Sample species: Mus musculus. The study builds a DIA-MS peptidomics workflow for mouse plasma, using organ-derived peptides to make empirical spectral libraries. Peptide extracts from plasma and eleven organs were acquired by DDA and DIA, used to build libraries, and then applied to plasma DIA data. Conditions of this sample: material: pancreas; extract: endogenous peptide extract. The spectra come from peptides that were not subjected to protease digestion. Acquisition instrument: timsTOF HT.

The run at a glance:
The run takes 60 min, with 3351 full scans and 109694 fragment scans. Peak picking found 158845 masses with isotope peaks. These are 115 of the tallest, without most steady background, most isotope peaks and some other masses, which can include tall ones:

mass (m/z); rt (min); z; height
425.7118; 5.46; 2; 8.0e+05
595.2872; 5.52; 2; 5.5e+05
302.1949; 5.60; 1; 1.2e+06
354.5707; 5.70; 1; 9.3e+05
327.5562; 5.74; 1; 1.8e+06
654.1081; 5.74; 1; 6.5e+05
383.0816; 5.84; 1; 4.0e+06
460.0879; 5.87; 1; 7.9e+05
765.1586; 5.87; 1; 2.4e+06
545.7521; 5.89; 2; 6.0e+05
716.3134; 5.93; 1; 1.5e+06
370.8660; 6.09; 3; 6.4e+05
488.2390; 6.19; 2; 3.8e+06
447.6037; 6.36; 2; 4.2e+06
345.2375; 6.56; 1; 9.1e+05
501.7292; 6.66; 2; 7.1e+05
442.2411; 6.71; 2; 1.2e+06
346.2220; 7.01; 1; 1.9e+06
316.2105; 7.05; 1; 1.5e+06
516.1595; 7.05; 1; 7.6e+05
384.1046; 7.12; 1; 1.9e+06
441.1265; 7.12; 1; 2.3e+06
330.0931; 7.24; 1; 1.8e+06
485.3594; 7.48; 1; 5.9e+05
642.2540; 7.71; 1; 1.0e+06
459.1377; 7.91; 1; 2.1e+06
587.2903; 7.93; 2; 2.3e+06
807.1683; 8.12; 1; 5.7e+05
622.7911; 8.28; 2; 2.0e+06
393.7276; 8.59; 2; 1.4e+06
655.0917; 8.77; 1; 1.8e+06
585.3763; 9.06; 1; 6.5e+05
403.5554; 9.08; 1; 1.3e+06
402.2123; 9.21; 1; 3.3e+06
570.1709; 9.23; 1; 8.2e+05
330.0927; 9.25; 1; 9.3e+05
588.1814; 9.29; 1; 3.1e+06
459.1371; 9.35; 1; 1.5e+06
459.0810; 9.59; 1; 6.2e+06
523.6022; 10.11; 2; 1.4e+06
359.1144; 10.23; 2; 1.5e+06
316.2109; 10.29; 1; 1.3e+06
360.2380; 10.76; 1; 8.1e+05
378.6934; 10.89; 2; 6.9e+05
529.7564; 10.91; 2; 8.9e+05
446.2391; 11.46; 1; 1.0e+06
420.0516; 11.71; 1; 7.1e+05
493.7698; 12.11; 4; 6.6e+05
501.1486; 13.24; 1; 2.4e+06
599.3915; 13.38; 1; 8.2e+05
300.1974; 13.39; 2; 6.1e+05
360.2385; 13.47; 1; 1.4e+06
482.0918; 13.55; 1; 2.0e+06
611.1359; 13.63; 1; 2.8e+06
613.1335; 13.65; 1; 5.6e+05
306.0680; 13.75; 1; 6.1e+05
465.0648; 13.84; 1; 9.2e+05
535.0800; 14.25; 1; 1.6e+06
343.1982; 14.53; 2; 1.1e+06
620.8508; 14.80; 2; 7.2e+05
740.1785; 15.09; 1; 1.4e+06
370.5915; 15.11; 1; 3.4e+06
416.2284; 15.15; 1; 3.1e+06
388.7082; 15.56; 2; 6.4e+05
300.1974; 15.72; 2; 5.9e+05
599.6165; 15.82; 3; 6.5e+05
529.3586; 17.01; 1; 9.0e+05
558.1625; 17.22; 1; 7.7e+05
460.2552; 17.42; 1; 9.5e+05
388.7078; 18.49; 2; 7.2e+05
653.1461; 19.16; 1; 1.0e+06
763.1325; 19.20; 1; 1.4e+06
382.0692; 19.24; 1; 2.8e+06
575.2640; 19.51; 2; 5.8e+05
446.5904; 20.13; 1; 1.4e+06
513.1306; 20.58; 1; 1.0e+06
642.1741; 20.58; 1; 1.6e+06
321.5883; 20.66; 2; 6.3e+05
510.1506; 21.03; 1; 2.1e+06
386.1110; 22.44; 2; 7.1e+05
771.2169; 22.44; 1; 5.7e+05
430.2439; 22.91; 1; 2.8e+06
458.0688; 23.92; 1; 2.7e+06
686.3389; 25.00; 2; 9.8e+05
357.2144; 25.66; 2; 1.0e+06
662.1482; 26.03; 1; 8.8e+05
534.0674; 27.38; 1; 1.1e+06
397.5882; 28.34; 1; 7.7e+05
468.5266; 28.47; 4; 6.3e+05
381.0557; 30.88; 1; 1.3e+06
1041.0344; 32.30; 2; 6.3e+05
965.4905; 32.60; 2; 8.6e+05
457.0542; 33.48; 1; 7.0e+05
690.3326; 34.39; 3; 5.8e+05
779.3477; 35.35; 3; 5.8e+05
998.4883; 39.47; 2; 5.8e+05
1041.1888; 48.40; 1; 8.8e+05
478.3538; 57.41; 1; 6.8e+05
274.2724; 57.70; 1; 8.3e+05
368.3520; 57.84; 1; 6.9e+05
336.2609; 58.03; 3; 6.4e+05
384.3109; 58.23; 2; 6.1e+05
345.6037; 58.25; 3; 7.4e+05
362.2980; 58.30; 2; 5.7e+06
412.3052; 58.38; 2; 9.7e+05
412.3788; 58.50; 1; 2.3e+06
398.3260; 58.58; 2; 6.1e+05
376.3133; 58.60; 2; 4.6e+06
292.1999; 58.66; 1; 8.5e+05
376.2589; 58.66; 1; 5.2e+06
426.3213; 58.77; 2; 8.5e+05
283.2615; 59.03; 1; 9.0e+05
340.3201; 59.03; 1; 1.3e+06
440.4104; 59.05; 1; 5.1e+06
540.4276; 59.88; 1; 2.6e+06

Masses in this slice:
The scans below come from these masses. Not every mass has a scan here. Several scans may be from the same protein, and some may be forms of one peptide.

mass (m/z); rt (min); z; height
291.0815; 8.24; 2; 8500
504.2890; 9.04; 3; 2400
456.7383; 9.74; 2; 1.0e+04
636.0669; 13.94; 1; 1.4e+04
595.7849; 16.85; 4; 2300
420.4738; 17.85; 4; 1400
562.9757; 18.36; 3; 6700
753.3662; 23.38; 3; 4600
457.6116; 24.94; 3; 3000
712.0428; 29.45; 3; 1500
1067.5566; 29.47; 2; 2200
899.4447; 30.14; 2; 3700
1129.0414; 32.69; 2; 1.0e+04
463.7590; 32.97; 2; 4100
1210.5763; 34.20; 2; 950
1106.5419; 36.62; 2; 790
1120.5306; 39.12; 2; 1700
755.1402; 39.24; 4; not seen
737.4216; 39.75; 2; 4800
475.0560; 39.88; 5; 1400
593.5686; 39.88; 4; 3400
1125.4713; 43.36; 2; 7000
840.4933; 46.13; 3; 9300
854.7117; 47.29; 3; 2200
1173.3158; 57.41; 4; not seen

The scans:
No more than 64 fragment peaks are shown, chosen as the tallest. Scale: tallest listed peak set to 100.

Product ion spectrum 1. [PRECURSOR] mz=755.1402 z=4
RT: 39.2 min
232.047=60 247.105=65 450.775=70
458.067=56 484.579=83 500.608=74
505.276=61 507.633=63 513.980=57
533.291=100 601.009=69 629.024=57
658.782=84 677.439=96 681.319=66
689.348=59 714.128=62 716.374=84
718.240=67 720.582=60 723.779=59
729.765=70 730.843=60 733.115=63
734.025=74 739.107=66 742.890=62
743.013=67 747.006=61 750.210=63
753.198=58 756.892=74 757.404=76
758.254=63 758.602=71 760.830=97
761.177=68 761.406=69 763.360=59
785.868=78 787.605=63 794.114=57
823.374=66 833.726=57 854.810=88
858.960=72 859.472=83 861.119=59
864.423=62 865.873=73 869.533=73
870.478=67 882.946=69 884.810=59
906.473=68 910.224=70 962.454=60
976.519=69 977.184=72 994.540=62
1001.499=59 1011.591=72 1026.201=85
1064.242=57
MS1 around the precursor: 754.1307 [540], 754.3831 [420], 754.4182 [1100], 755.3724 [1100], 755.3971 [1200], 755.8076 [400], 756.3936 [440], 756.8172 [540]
Rank 1: no peptide assigned

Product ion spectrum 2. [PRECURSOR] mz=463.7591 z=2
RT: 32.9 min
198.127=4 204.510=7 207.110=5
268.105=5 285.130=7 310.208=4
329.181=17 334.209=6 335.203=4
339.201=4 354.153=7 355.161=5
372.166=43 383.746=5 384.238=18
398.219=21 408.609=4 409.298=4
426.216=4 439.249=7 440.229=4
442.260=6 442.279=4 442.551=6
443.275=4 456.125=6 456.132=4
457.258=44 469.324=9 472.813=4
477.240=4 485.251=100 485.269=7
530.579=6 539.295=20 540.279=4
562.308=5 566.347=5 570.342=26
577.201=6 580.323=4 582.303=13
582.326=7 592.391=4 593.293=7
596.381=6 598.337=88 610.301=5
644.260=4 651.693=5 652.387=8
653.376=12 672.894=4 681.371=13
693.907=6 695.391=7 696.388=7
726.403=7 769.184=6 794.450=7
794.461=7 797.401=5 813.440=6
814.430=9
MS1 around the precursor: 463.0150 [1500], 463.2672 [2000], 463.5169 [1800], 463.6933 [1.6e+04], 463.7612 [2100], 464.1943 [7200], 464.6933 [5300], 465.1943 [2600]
Rank 1: ISFHLPVN
Conf.: almost certain, 99%
Next best: none in contention
From: Transmembrane emp24 domain-containing protein 10 (Tmed10, Q9D1D4)
Ion assignments: y3 329.181, y4 442.260, y6 726.403, y7 813.440, b4 485.251, b5 598.337, b6 695.391, b7 794.461, y5-NH3 562.308, b5-H2O 580.323, a4 457.258, a5 570.342, int. SFH 372.166, int. FHL 398.219

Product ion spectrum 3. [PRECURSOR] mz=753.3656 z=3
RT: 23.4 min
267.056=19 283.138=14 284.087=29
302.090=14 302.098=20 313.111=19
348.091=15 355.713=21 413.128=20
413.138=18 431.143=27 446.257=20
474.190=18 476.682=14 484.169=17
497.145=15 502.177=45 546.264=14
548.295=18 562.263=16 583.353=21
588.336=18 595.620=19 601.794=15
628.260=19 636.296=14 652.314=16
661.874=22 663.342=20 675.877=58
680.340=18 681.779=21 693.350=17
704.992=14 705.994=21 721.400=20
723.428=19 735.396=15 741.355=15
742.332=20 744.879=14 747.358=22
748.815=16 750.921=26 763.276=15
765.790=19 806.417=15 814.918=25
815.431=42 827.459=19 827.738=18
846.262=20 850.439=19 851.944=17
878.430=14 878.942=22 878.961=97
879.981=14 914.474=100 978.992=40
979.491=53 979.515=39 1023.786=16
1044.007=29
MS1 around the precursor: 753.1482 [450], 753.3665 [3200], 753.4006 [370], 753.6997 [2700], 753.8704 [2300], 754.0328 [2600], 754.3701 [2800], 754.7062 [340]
Rank 1: DGEEAGAYDGPRTADGIVSHLK
Conf.: highly likely, 90%
Next best: none in contention
From: Protein disulfide-isomerase A3 (Pdia3, P27773)
Ion assignments: y5 583.353, y13 2+ 675.877, y15 2+ 814.918, y16 2+ 850.439, y17 2+ 878.961, y18 2+ 914.474, y19 2+ 978.992, b3 302.098, b4 431.143, b5 502.177, y15-NH3 2+ 806.417, b3-H2O 284.087, b4-H2O 413.128, b5-H2O 484.169, parent-H2O 3+ 747.358, y19 2+ M+1 979.491

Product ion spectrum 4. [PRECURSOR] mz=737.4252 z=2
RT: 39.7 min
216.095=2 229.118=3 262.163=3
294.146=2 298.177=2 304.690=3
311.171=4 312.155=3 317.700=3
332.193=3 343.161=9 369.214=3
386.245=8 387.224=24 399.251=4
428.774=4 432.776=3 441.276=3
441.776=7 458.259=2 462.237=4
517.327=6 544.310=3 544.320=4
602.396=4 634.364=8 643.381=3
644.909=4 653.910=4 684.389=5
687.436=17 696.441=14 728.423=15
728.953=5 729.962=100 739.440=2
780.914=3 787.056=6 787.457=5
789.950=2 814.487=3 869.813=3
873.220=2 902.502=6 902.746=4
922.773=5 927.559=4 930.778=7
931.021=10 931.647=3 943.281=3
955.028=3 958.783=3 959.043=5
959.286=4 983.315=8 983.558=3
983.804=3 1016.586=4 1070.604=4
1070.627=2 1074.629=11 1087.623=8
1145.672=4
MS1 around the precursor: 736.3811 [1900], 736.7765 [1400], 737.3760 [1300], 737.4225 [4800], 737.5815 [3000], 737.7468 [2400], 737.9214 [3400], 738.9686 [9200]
Rank 1: QSIAFISRLAPTVA
Conf.: almost certain, 99%
Next best: none in contention
From: Transmembrane protein 33 (Tmem33, Q9CR67)
Ion assignments: y4 387.224, y5 458.259, y9 927.559, y10 1074.629, y11 1145.672, b2 216.095, b9 1016.586, b10 1087.623, b10 2+ 544.320, y4-H2O 369.214, b3-H2O 311.171, b3-NH3 312.155, b10-NH3 1070.604, b12-H2O 2+ 634.364, b13-NH3 2+ 684.389, parent-H2O 2+ 728.423, int. PTV 298.177

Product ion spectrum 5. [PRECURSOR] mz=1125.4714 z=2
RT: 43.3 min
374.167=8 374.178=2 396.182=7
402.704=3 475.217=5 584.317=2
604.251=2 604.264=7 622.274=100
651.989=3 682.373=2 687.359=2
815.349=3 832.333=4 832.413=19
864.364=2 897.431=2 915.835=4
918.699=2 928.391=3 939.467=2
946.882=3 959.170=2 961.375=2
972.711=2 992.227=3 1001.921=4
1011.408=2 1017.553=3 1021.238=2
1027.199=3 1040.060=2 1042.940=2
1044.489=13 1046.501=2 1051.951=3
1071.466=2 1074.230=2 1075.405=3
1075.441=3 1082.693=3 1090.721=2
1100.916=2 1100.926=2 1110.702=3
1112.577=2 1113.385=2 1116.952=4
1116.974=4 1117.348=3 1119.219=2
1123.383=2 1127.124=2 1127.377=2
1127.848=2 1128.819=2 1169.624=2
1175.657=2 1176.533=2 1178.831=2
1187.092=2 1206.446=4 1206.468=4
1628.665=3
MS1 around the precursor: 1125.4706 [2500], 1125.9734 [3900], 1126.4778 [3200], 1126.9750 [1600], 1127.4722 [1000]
Rank 1: DIMGHYDENMPDPLPEFTE
Conf.: almost certain, 99%
Next best: none in contention
From: Collagen alpha-2(V) chain (Col5a2, Q3U962)
Ion assignments: y3 396.182, y5 622.274, y7 832.413, y9 1044.489, y17 2+ 1011.408, b7 832.333, b8 961.375, b9 1075.405, b10 1206.446, b14 1628.665, b18 2+ 1051.951, y5-H2O 604.264, b18-H2O 2+ 1042.940, parent-NH3 2+ 1116.952, int. PEFT 475.217

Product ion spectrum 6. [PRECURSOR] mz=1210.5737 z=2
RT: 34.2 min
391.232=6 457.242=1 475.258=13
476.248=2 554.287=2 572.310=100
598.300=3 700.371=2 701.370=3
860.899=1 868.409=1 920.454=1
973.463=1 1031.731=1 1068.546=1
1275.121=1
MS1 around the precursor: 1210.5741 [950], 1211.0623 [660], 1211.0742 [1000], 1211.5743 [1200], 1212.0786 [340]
Rank 1: QQPPFTQNVETTEGYQPPPVY
Conf.: highly likely, 90%
Next best: none in contention
From: Synaptogyrin-2 (Syngr2, O55101)
Ion assignments: y4 475.258, y5 572.310, y6 700.371, y8 920.454, b5 598.300, int. PPPV 391.232

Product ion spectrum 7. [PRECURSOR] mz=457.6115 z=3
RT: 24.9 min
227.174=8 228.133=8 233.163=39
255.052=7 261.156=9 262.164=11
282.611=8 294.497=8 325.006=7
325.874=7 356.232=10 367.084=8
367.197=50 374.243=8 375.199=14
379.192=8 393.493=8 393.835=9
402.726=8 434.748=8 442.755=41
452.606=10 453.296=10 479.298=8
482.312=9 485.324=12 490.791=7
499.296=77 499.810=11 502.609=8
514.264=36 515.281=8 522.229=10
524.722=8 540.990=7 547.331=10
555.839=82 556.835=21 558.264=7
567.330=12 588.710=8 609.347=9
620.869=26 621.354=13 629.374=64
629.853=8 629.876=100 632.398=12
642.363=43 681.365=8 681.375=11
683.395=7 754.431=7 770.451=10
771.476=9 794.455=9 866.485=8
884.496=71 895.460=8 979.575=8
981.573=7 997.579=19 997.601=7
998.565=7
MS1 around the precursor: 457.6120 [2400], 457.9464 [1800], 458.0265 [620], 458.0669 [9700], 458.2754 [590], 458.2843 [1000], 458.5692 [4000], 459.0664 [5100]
Rank 1: IFLLNKKFYGK
Conf.: almost certain, 99%
Next best: none in contention
From: Ras GTPase-activating-like protein IQGAP1 (Iqgap1, Q9JKF1)
Ion assignments: y3 367.197, y4 514.264, y5 642.363, y6 770.451, y7 884.496, y7 2+ 442.755, y8 997.579, y8 2+ 499.296, y9 2+ 555.839, y10 2+ 629.374, b2 261.156, b3 374.243, y8-NH3 2+ 490.791, y9-NH3 2+ 547.331, y10-NH3 2+ 620.869, b3-H2O 356.232, a2 233.163, int. LL 227.174, int. LN 228.133, int. KKFY 567.330

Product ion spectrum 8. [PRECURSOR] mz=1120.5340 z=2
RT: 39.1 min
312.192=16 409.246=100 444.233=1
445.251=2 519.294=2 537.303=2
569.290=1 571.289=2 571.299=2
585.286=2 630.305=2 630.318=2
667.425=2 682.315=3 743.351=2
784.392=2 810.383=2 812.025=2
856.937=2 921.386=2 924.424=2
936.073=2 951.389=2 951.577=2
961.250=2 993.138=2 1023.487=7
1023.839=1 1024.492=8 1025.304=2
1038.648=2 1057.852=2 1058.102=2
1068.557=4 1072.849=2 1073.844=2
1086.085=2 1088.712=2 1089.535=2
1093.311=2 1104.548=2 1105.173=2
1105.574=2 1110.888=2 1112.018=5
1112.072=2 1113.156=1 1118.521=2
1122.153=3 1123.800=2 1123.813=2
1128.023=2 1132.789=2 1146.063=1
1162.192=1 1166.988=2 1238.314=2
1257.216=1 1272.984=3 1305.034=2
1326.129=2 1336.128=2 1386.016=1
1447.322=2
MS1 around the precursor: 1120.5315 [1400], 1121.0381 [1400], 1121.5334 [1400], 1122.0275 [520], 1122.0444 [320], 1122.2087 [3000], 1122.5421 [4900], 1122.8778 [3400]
Rank 1: (pyro)-QQPPFTQNVETTEGYQPPPV
Conf.: highly likely, 90%
Next best: none in contention
From: Synaptogyrin-2 (Syngr2, O55101)
Ion assignments: y3 312.192, y4 409.246, y5 537.303, b6 682.315, b7 810.383, b8 924.424, b9 1023.487, parent-NH3 2+ 1112.018, int. PPFTQ 571.289, b9 M+1 1024.492

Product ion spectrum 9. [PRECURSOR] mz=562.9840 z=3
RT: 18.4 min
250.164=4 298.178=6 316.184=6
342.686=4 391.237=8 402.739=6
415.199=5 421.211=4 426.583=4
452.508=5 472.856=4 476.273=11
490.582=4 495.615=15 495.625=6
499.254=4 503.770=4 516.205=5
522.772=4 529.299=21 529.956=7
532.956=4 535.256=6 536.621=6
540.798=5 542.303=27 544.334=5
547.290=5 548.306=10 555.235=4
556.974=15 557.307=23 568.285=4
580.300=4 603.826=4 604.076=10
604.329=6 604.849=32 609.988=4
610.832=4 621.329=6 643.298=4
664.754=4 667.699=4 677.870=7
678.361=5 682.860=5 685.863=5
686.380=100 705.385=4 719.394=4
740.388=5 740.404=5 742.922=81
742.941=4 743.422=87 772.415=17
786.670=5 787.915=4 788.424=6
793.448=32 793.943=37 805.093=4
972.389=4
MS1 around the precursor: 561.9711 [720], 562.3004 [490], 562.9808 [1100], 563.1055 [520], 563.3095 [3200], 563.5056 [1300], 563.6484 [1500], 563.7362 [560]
Rank 1: TTIYKEFEKRKML
Conf.: almost certain, 99%
Next best: none in contention
From: Succinate--CoA ligase [ADP/GDP-forming] subunit alpha, mitochondrial (Suclg1, Q9WUM5)
Ion assignments: y3 391.237, y6 2+ 402.739, y7 2+ 476.273, y8 2+ 540.798, y9 2+ 604.849, y10 2+ 686.380, y11 2+ 742.922, y11 3+ 495.615, y12 2+ 793.448, y12 3+ 529.299, b3 316.184, y10-NH3 2+ 677.870, b3-H2O 298.178, parent-H2O 3+ 556.974, parent-NH3 3+ 557.307, int. YKE 421.211, y11 2+ M+1 743.422, y12 2+ M+1 793.943

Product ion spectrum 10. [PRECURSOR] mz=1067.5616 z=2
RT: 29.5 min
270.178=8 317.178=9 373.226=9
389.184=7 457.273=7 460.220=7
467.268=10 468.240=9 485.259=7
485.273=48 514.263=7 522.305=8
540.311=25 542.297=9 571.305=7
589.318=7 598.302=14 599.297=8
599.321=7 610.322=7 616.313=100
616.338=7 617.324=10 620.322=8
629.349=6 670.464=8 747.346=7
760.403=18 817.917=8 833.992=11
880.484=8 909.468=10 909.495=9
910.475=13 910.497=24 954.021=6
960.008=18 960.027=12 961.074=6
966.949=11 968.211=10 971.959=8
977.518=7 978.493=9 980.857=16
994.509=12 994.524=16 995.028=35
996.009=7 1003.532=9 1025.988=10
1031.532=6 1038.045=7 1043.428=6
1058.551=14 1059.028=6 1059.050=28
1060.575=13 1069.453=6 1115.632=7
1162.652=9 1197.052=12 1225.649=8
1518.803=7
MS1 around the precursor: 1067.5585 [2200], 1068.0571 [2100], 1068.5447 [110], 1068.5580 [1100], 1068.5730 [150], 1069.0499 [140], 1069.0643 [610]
Rank 1: SQVGLMP(ox)GSVGPVGPRGPQGLQ
Conf.: highly likely, 90%
Next best: none in contention
From: Collagen alpha-2(V) chain (Col5a2, Q3U962)
Ion assignments: y3 317.178, y5 542.297, y6 599.321, y9 909.495, y12 1162.652, y16 1518.803, y19 2+ 910.475, y20 2+ 960.008, b5 485.273, b6 616.313, b19 2+ 909.468, b21 2+ 994.524, b5-H2O 467.268, b5-NH3 468.240, b6-H2O 598.302, b6-NH3 599.297, parent-H2O 2+ 1058.551, parent-NH3 2+ 1059.050, b21 2+ M+1 995.028

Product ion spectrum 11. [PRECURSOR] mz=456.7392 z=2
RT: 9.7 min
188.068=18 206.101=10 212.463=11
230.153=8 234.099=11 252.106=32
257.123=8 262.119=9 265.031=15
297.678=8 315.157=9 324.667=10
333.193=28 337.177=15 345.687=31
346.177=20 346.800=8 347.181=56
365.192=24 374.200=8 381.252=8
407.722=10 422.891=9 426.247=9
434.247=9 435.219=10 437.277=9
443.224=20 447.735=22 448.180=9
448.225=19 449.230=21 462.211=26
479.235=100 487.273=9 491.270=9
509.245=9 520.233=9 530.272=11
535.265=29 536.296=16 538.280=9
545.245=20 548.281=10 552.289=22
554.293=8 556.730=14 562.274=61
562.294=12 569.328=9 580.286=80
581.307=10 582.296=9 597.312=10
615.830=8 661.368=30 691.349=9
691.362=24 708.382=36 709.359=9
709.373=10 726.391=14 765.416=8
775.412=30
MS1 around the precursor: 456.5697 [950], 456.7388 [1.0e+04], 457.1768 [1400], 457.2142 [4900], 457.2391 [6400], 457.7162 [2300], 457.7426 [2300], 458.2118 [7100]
Rank 1: HNLNTKW
Conf.: highly likely, 90%
Next best: none in contention
Ion assignments: y2 333.193, y3 434.247, y4 548.281, y5 661.368, y6 775.412, b2 252.106, b3 365.192, b4 479.235, b5 580.286, b6 708.382, y4-H2O 530.272, b2-H2O 234.099, b3-H2O 347.181, b4-NH3 462.211, b5-H2O 562.274, b6-NH3 691.349, b6-H2O 2+ 345.687, b6-NH3 2+ 346.177, a5 552.289, parent-H2O 2+ 447.735, parent-NH3 2+ 448.225, int. NLNT 443.224

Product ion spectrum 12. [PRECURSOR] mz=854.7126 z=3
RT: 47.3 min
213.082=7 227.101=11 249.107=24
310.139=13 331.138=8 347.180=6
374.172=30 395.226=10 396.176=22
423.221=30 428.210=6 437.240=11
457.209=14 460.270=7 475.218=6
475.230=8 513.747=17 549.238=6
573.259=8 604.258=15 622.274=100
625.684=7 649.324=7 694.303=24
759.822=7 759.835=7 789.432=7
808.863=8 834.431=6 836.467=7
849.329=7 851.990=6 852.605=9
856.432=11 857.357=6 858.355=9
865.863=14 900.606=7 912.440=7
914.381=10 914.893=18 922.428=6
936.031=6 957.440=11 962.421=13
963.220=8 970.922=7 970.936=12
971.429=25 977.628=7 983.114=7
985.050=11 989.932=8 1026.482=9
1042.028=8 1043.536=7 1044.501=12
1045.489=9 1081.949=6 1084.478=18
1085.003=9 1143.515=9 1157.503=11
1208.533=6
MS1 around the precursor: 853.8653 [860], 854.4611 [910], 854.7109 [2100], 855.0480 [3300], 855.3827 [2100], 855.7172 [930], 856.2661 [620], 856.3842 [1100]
Relative to scan 5, this peptide measures about 312.19 Da heavier. Shared peaks include scan 5's y3, y5 and y9.
Rank 1: AALGDIMGHYDENMPDPLPEFTE
Conf.: highly likely, 90%
Next best: none in contention
From: Collagen alpha-2(V) chain (Col5a2, Q3U962)
Ion assignments: y2 249.107, y3 396.176, y5 622.274, y9 1044.501, b5 428.210, b13 2+ 694.303, b14 2+ 759.822, b16 2+ 865.863, b17 2+ 914.381, b18 2+ 970.936, b21 2+ 1157.503, y5-H2O 604.258, y9-H2O 1026.482, b16-NH3 2+ 857.357, b18-NH3 2+ 962.421, int. PDP 310.139, int. PEF 374.172, int. PDPL 423.221, int. PLPE 437.240, int. PEFT 475.218, int. PDPLPE 649.324

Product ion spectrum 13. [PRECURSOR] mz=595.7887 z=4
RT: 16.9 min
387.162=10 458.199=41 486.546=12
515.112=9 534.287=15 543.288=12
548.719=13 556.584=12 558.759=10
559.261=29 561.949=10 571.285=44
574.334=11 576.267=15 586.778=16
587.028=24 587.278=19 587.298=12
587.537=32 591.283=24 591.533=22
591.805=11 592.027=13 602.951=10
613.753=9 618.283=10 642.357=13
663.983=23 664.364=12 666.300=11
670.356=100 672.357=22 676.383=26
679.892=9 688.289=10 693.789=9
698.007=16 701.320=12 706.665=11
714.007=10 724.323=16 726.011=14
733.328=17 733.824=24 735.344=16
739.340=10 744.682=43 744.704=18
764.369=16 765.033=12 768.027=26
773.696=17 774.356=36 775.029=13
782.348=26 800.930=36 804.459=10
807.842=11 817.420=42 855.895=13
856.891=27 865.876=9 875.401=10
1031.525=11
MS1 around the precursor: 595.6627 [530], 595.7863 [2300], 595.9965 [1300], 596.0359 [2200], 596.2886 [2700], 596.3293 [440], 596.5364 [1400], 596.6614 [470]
Rank 1: VLDEADGLLSQGYSDFINRMH
Conf.: less likely, 25%
Next best: KMDVTIEPSEEPLFPADELYG (less likely, 20%)
More than one peptide fits the precursor and some of the fragments.
From: ATP-dependent RNA helicase DDX1 (Ddx1, Q91VR5), if the peptide is right
Ion assignments (best match): y5 670.356, y6 817.420, y16 3+ 618.283, parent-H2O 4+ 591.283, parent-NH3 4+ 591.533

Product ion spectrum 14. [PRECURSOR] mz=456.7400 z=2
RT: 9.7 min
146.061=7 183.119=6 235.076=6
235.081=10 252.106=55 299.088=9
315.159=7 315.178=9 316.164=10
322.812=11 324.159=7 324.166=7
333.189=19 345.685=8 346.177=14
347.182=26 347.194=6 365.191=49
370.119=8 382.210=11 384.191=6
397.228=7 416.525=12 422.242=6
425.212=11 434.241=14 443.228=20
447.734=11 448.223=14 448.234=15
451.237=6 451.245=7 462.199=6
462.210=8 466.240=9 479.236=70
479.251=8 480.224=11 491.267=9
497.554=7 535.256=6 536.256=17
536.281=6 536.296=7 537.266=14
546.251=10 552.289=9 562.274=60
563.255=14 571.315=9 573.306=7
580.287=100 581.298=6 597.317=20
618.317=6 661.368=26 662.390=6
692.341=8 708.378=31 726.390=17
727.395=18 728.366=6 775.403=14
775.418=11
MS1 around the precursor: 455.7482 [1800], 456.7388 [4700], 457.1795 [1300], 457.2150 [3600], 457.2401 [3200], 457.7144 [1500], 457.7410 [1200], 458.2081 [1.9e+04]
The same precursor as scan 11 and at about the same time. Recurring here: scan 11's b3, b4, b5, b6, y2, y3, y5 and y6.
Rank 1: HNLNTKW
Conf.: highly likely, 90%
Next best: none in contention
Ion assignments: y2 333.189, y3 434.241, y5 661.368, y6 775.403, b2 252.106, b3 365.191, b4 479.236, b5 580.287, b6 708.378, y2-NH3 316.164, b2-NH3 235.081, b3-H2O 347.182, b4-NH3 462.210, b5-H2O 562.274, b5-NH3 563.255, b6-H2O 2+ 345.685, b6-NH3 2+ 346.177, a4 451.237, a5 552.289, parent-H2O 2+ 447.734, parent-NH3 2+ 448.223, int. NLNT 443.228

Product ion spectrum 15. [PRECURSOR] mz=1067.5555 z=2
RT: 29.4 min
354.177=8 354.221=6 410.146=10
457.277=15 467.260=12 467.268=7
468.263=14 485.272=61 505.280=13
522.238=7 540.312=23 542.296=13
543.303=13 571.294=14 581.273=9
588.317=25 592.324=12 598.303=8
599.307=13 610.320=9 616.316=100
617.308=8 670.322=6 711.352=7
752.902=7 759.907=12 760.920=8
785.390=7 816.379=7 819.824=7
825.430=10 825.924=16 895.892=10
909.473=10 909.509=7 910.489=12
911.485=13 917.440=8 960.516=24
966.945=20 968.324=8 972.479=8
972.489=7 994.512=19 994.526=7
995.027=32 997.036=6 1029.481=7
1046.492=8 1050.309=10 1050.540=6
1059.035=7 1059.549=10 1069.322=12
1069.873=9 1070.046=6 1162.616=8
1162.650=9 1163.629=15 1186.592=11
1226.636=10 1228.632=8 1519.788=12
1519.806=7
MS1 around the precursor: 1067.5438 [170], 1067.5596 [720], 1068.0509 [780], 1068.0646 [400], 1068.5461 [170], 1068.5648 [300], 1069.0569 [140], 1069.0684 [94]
The same precursor as scan 10 and at about the same time. Recurring here: that scan's b5, b6, b21 2+, y5, y6 and y19 2+.
Rank 1: SQVGLMP(ox)GSVGPVGPRGPQGLQ
Conf.: highly likely, 90%
Next best: none in contention
From: Collagen alpha-2(V) chain (Col5a2, Q3U962)
Ion assignments: y5 542.296, y6 599.307, y12 1162.616, y16 2+ 759.907, y17 2+ 825.430, y19 2+ 910.489, b5 485.272, b6 616.316, b10 972.479, b21 2+ 994.526, b4-H2O 354.177, b5-H2O 467.260, b6-H2O 598.303, b7-H2O 711.352, a5 457.277, a6 588.317, parent-NH3 2+ 1059.035

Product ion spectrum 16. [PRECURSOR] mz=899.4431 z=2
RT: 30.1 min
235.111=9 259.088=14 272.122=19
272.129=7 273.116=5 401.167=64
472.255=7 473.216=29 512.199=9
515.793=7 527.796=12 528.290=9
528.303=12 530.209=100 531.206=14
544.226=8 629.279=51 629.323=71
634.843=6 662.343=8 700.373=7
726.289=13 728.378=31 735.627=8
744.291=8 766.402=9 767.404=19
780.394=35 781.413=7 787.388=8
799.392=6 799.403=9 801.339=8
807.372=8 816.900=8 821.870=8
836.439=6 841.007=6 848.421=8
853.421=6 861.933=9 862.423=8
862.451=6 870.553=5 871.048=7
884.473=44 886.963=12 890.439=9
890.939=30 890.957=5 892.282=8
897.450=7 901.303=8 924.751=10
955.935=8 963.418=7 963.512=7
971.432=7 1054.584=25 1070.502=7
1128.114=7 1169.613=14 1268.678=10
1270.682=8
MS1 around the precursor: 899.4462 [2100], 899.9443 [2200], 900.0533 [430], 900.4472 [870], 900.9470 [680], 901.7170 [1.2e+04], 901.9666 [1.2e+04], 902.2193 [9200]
Rank 1: (ac)-SAAEEVDGLGVVRPHYG
Conf.: almost certain, 99%
Next best: none in contention
From: Ras GTPase-activating-like protein IQGAP1 (Iqgap1, Q9JKF1)
Ion assignments: y4 473.216, y5 629.323, y6 728.378, y8 884.473, y10 1054.584, y10 2+ 527.796, y11 1169.613, y12 1268.678, y12 2+ 634.843, y15 2+ 799.403, b3 272.122, b4 401.167, b5 530.209, b6 629.279, b8 801.339, b10 971.432, b11 1070.502, b15 2+ 780.394, b16 2+ 861.933, b5-H2O 512.199, b7-H2O 726.289, b16-NH3 2+ 853.421, parent-H2O 2+ 890.439, parent-NH3 2+ 890.939, y10 2+ M+1 528.303

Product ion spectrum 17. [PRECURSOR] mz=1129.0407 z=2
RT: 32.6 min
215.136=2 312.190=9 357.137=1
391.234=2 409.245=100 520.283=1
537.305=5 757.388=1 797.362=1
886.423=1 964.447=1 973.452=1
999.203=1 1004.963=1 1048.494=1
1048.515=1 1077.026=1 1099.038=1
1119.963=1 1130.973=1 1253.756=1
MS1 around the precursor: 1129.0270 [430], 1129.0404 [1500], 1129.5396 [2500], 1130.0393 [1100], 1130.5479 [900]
Relative to scan 8, this peptide measures about 17.01 Da heavier. Shared peaks include scan 8's y3, y4 and y5.
Rank 1: QQPPFTQNVETTEGYQPPPV
Conf.: highly likely, 90%
Next best: none in contention
From: Synaptogyrin-2 (Syngr2, O55101)
Ion assignments: y2 215.136, y3 312.190, y4 409.245, y5 537.305, y7 757.388, y8 886.423, y4-H2O 391.234, y5-NH3 520.283

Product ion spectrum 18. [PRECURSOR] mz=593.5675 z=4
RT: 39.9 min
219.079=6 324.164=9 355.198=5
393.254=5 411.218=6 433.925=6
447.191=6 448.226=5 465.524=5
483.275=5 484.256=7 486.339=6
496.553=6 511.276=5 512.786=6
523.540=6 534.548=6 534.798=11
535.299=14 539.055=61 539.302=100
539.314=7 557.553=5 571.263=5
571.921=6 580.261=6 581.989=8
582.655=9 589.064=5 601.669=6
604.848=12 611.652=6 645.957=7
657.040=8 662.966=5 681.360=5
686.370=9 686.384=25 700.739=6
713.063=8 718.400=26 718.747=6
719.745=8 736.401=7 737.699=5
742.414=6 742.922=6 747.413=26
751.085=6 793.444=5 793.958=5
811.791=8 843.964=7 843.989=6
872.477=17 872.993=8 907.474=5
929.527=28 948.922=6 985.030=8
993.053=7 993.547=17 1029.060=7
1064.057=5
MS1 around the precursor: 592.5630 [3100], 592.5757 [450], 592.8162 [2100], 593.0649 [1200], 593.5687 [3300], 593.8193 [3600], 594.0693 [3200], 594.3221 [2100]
Relative to scan 9, the neutral mass is about 684.31 Da heavier. Shared peaks include that scan's y9 2+, y10 2+, y11 2+ and y12 2+.
Rank 1: MSPAQLGTTIYKEFEKRKML
Conf.: highly likely, 90%
Next best: none in contention
From: Succinate--CoA ligase [ADP/GDP-forming] subunit alpha, mitochondrial (Suclg1, Q9WUM5)
Ion assignments: y9 2+ 604.848, y10 2+ 686.370, y11 2+ 742.922, y12 2+ 793.444, y13 2+ 843.964, y14 2+ 872.477, y14 3+ 581.989, y16 2+ 993.053, y18 3+ 718.400, y18 4+ 539.055, y19 3+ 747.413, b2 219.079, parent-H2O 4+ 589.064, y18 4+ M+1 539.302

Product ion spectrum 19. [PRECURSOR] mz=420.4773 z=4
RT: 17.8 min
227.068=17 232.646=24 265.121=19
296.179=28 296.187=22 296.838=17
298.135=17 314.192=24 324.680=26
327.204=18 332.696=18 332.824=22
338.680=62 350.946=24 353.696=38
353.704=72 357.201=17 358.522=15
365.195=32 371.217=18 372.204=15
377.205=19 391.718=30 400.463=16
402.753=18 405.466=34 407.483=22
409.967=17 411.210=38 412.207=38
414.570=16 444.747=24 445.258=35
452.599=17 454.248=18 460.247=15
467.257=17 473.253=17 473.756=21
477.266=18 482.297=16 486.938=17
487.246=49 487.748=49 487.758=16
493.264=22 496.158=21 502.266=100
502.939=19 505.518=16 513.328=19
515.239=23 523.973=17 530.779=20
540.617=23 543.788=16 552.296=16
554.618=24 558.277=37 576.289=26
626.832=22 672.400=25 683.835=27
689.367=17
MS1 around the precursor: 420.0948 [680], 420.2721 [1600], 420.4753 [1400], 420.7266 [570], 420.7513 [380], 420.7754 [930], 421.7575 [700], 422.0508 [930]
Rank 1: RRDFTPAELRRFD
Conf.: highly likely, 90%
Next best: none in contention
From: Membrane-associated progesterone receptor component 1 (Pgrmc1, O55022)
Ion assignments: y5 2+ 353.704, y8 2+ 502.266, y11 2+ 683.835, b5 2+ 338.680, b8 2+ 487.246, b9 2+ 543.788, y4-NH3 576.289, y5-NH3 689.367, y8-H2O 2+ 493.264, b2-NH3 296.179, b3-NH3 411.210, b4-NH3 558.277, b8 2+ M+1 487.748

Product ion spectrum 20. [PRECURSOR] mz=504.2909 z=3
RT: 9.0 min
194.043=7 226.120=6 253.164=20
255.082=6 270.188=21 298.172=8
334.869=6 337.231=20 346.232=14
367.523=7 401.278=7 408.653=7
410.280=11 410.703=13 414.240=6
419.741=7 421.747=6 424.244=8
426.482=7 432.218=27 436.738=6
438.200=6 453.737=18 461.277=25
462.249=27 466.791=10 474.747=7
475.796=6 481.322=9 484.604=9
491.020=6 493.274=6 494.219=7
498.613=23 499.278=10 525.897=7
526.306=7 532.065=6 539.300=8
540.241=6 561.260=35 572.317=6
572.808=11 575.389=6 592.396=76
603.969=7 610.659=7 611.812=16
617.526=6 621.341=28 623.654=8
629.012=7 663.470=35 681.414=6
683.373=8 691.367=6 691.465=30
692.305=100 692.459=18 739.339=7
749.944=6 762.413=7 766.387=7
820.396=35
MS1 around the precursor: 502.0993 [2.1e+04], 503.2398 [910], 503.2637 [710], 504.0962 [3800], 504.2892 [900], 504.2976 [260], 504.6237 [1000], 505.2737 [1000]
Rank 1: LRPPKVKMEQRE
Conf.: almost certain, 99%
Next best: none in contention
From: DnaJ homolog subfamily C member 8 (Dnajc8, Q6NZB0)
Ion assignments: y3 432.218, y4 561.260, y5 692.305, y6 820.396, y6 2+ 410.703, y9 2+ 572.808, y10 2+ 621.341, b2 270.188, b5 592.396, b6 691.465, b6 2+ 346.232, b7 2+ 410.280, b8 2+ 475.796, b2-NH3 253.164, b6-H2O 2+ 337.231, b7-H2O 2+ 401.278, b8-H2O 2+ 466.791, parent-NH3 3+ 498.613

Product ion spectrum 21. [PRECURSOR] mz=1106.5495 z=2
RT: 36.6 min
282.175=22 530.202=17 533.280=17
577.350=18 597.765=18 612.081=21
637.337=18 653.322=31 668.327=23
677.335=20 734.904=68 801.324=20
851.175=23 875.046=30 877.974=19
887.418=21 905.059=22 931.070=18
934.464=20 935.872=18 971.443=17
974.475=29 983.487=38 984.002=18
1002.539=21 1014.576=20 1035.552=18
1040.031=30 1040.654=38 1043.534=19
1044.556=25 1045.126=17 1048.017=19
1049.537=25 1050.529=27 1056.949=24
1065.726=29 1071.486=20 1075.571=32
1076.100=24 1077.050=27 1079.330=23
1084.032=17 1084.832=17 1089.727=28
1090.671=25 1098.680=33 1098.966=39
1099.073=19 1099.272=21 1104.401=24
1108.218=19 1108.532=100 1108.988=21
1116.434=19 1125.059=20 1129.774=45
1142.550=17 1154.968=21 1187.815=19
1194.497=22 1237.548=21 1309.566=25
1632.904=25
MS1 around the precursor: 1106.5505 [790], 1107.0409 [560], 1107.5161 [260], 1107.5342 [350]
Relative to scan 16, the neutral mass is about 414.21 Da heavier. Shared peaks include scan 16's b5, b8 and b10. Moved by the same mass, divided by the ion's charge: scan 16's y4 to 887.418 (y8 here), y5 to 1043.534 (y9 here), y10 2+ to 734.904 (y14 2+ here).
Rank 1: (ac)-SAAEEVDGLGVVRPHYGSVLD
Conf.: highly likely, 90%
Next best: none in contention
From: Ras GTPase-activating-like protein IQGAP1 (Iqgap1, Q9JKF1)
Ion assignments: y6 653.322, y8 887.418, y9 1043.534, y14 2+ 734.904, b5 530.202, b8 801.324, b10 971.443, b19 2+ 983.487, b20 2+ 1040.031, b19-H2O 2+ 974.475

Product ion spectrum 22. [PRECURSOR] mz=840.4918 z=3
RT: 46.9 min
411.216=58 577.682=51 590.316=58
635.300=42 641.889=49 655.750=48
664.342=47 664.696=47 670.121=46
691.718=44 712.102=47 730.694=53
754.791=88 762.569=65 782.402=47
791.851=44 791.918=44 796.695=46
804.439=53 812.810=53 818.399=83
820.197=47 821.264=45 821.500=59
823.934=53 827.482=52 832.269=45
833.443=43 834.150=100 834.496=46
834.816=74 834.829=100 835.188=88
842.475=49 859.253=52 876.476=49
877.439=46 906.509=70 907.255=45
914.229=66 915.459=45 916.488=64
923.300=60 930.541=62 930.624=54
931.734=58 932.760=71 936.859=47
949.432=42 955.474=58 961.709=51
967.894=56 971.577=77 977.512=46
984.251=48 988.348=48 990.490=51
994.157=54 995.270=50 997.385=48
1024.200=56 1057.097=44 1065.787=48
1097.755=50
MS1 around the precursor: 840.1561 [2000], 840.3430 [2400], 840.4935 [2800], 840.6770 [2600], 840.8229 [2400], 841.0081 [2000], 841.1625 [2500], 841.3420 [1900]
Rank 1: unassigned

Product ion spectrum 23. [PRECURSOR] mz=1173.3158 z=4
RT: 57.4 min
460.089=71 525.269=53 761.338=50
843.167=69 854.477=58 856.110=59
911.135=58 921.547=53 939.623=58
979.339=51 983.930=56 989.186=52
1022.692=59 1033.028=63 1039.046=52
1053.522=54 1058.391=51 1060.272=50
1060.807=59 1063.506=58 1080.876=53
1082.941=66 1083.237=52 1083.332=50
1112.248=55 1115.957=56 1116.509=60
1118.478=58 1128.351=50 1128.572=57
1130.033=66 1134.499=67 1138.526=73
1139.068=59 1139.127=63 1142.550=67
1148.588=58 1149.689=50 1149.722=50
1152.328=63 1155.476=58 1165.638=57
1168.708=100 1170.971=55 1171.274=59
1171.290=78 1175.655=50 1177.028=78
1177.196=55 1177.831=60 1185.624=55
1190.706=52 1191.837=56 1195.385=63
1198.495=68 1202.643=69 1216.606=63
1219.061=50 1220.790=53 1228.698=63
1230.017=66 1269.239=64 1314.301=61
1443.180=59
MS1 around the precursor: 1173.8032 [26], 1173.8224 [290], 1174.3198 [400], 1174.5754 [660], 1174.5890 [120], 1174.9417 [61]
Rank 1: unknown

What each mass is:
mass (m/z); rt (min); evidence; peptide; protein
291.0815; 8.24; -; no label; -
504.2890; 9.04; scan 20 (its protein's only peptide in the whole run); LRPPKVKMEQRE; Dnajc8 (rests on one peptide)
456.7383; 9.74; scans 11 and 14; HNLNTKW; -
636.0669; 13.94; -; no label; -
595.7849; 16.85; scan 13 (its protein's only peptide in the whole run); VLDEADGLLSQGYSDFINRMH (only a guess); Ddx1, if the peptide is right (rests on one peptide)
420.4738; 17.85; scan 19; RRDFTPAELRRFD; Pgrmc1
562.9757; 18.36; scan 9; TTIYKEFEKRKML; Suclg1
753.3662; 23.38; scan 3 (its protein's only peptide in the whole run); DGEEAGAYDGPRTADGIVSHLK; Pdia3 (rests on one peptide)
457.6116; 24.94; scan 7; IFLLNKKFYGK; Iqgap1
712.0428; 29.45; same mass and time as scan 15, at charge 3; SQVGLMP(ox)GSVGPVGPRGPQGLQ; Col5a2
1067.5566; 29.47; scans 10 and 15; SQVGLMP(ox)GSVGPVGPRGPQGLQ; Col5a2
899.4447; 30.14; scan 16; (ac)-SAAEEVDGLGVVRPHYG; Iqgap1
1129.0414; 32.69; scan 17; QQPPFTQNVETTEGYQPPPV; Syngr2
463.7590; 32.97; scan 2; ISFHLPVN; Tmed10
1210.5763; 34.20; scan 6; QQPPFTQNVETTEGYQPPPVY; Syngr2
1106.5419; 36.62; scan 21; (ac)-SAAEEVDGLGVVRPHYGSVLD; Iqgap1
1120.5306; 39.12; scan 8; (pyro)-QQPPFTQNVETTEGYQPPPV; Syngr2
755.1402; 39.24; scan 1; no label; -
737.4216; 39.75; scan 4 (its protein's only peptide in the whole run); QSIAFISRLAPTVA; Tmem33 (rests on one peptide)
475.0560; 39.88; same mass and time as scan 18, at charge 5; MSPAQLGTTIYKEFEKRKML; Suclg1
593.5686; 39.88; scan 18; MSPAQLGTTIYKEFEKRKML; Suclg1
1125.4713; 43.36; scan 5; DIMGHYDENMPDPLPEFTE; Col5a2
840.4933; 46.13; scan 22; no label; -
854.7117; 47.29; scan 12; AALGDIMGHYDENMPDPLPEFTE; Col5a2
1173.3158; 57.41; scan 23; no label; -

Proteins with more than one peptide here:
- Scans 5, 10, 12 and 15: 3 peptides of Collagen alpha-2(V) chain (Col5a2, Q3U962). These scans cover residues 204-225 and 1229-1251 of its 1497 residues.
- Scans 6, 8 and 17: 2 peptides of Synaptogyrin-2 (Syngr2, O55101). These scans cover residues 204-224 of its 224 residues.
- Scans 7, 16 and 21: 3 peptides of Ras GTPase-activating-like protein IQGAP1 (Iqgap1, Q9JKF1). These scans cover residues 2-22 and 1647-1657 of its 1657 residues.
- Scans 9 and 18: 2 peptides of Succinate--CoA ligase [ADP/GDP-forming] subunit alpha, mitochondrial (Suclg1, Q9WUM5). These scans cover residues 327-346 of its 346 residues.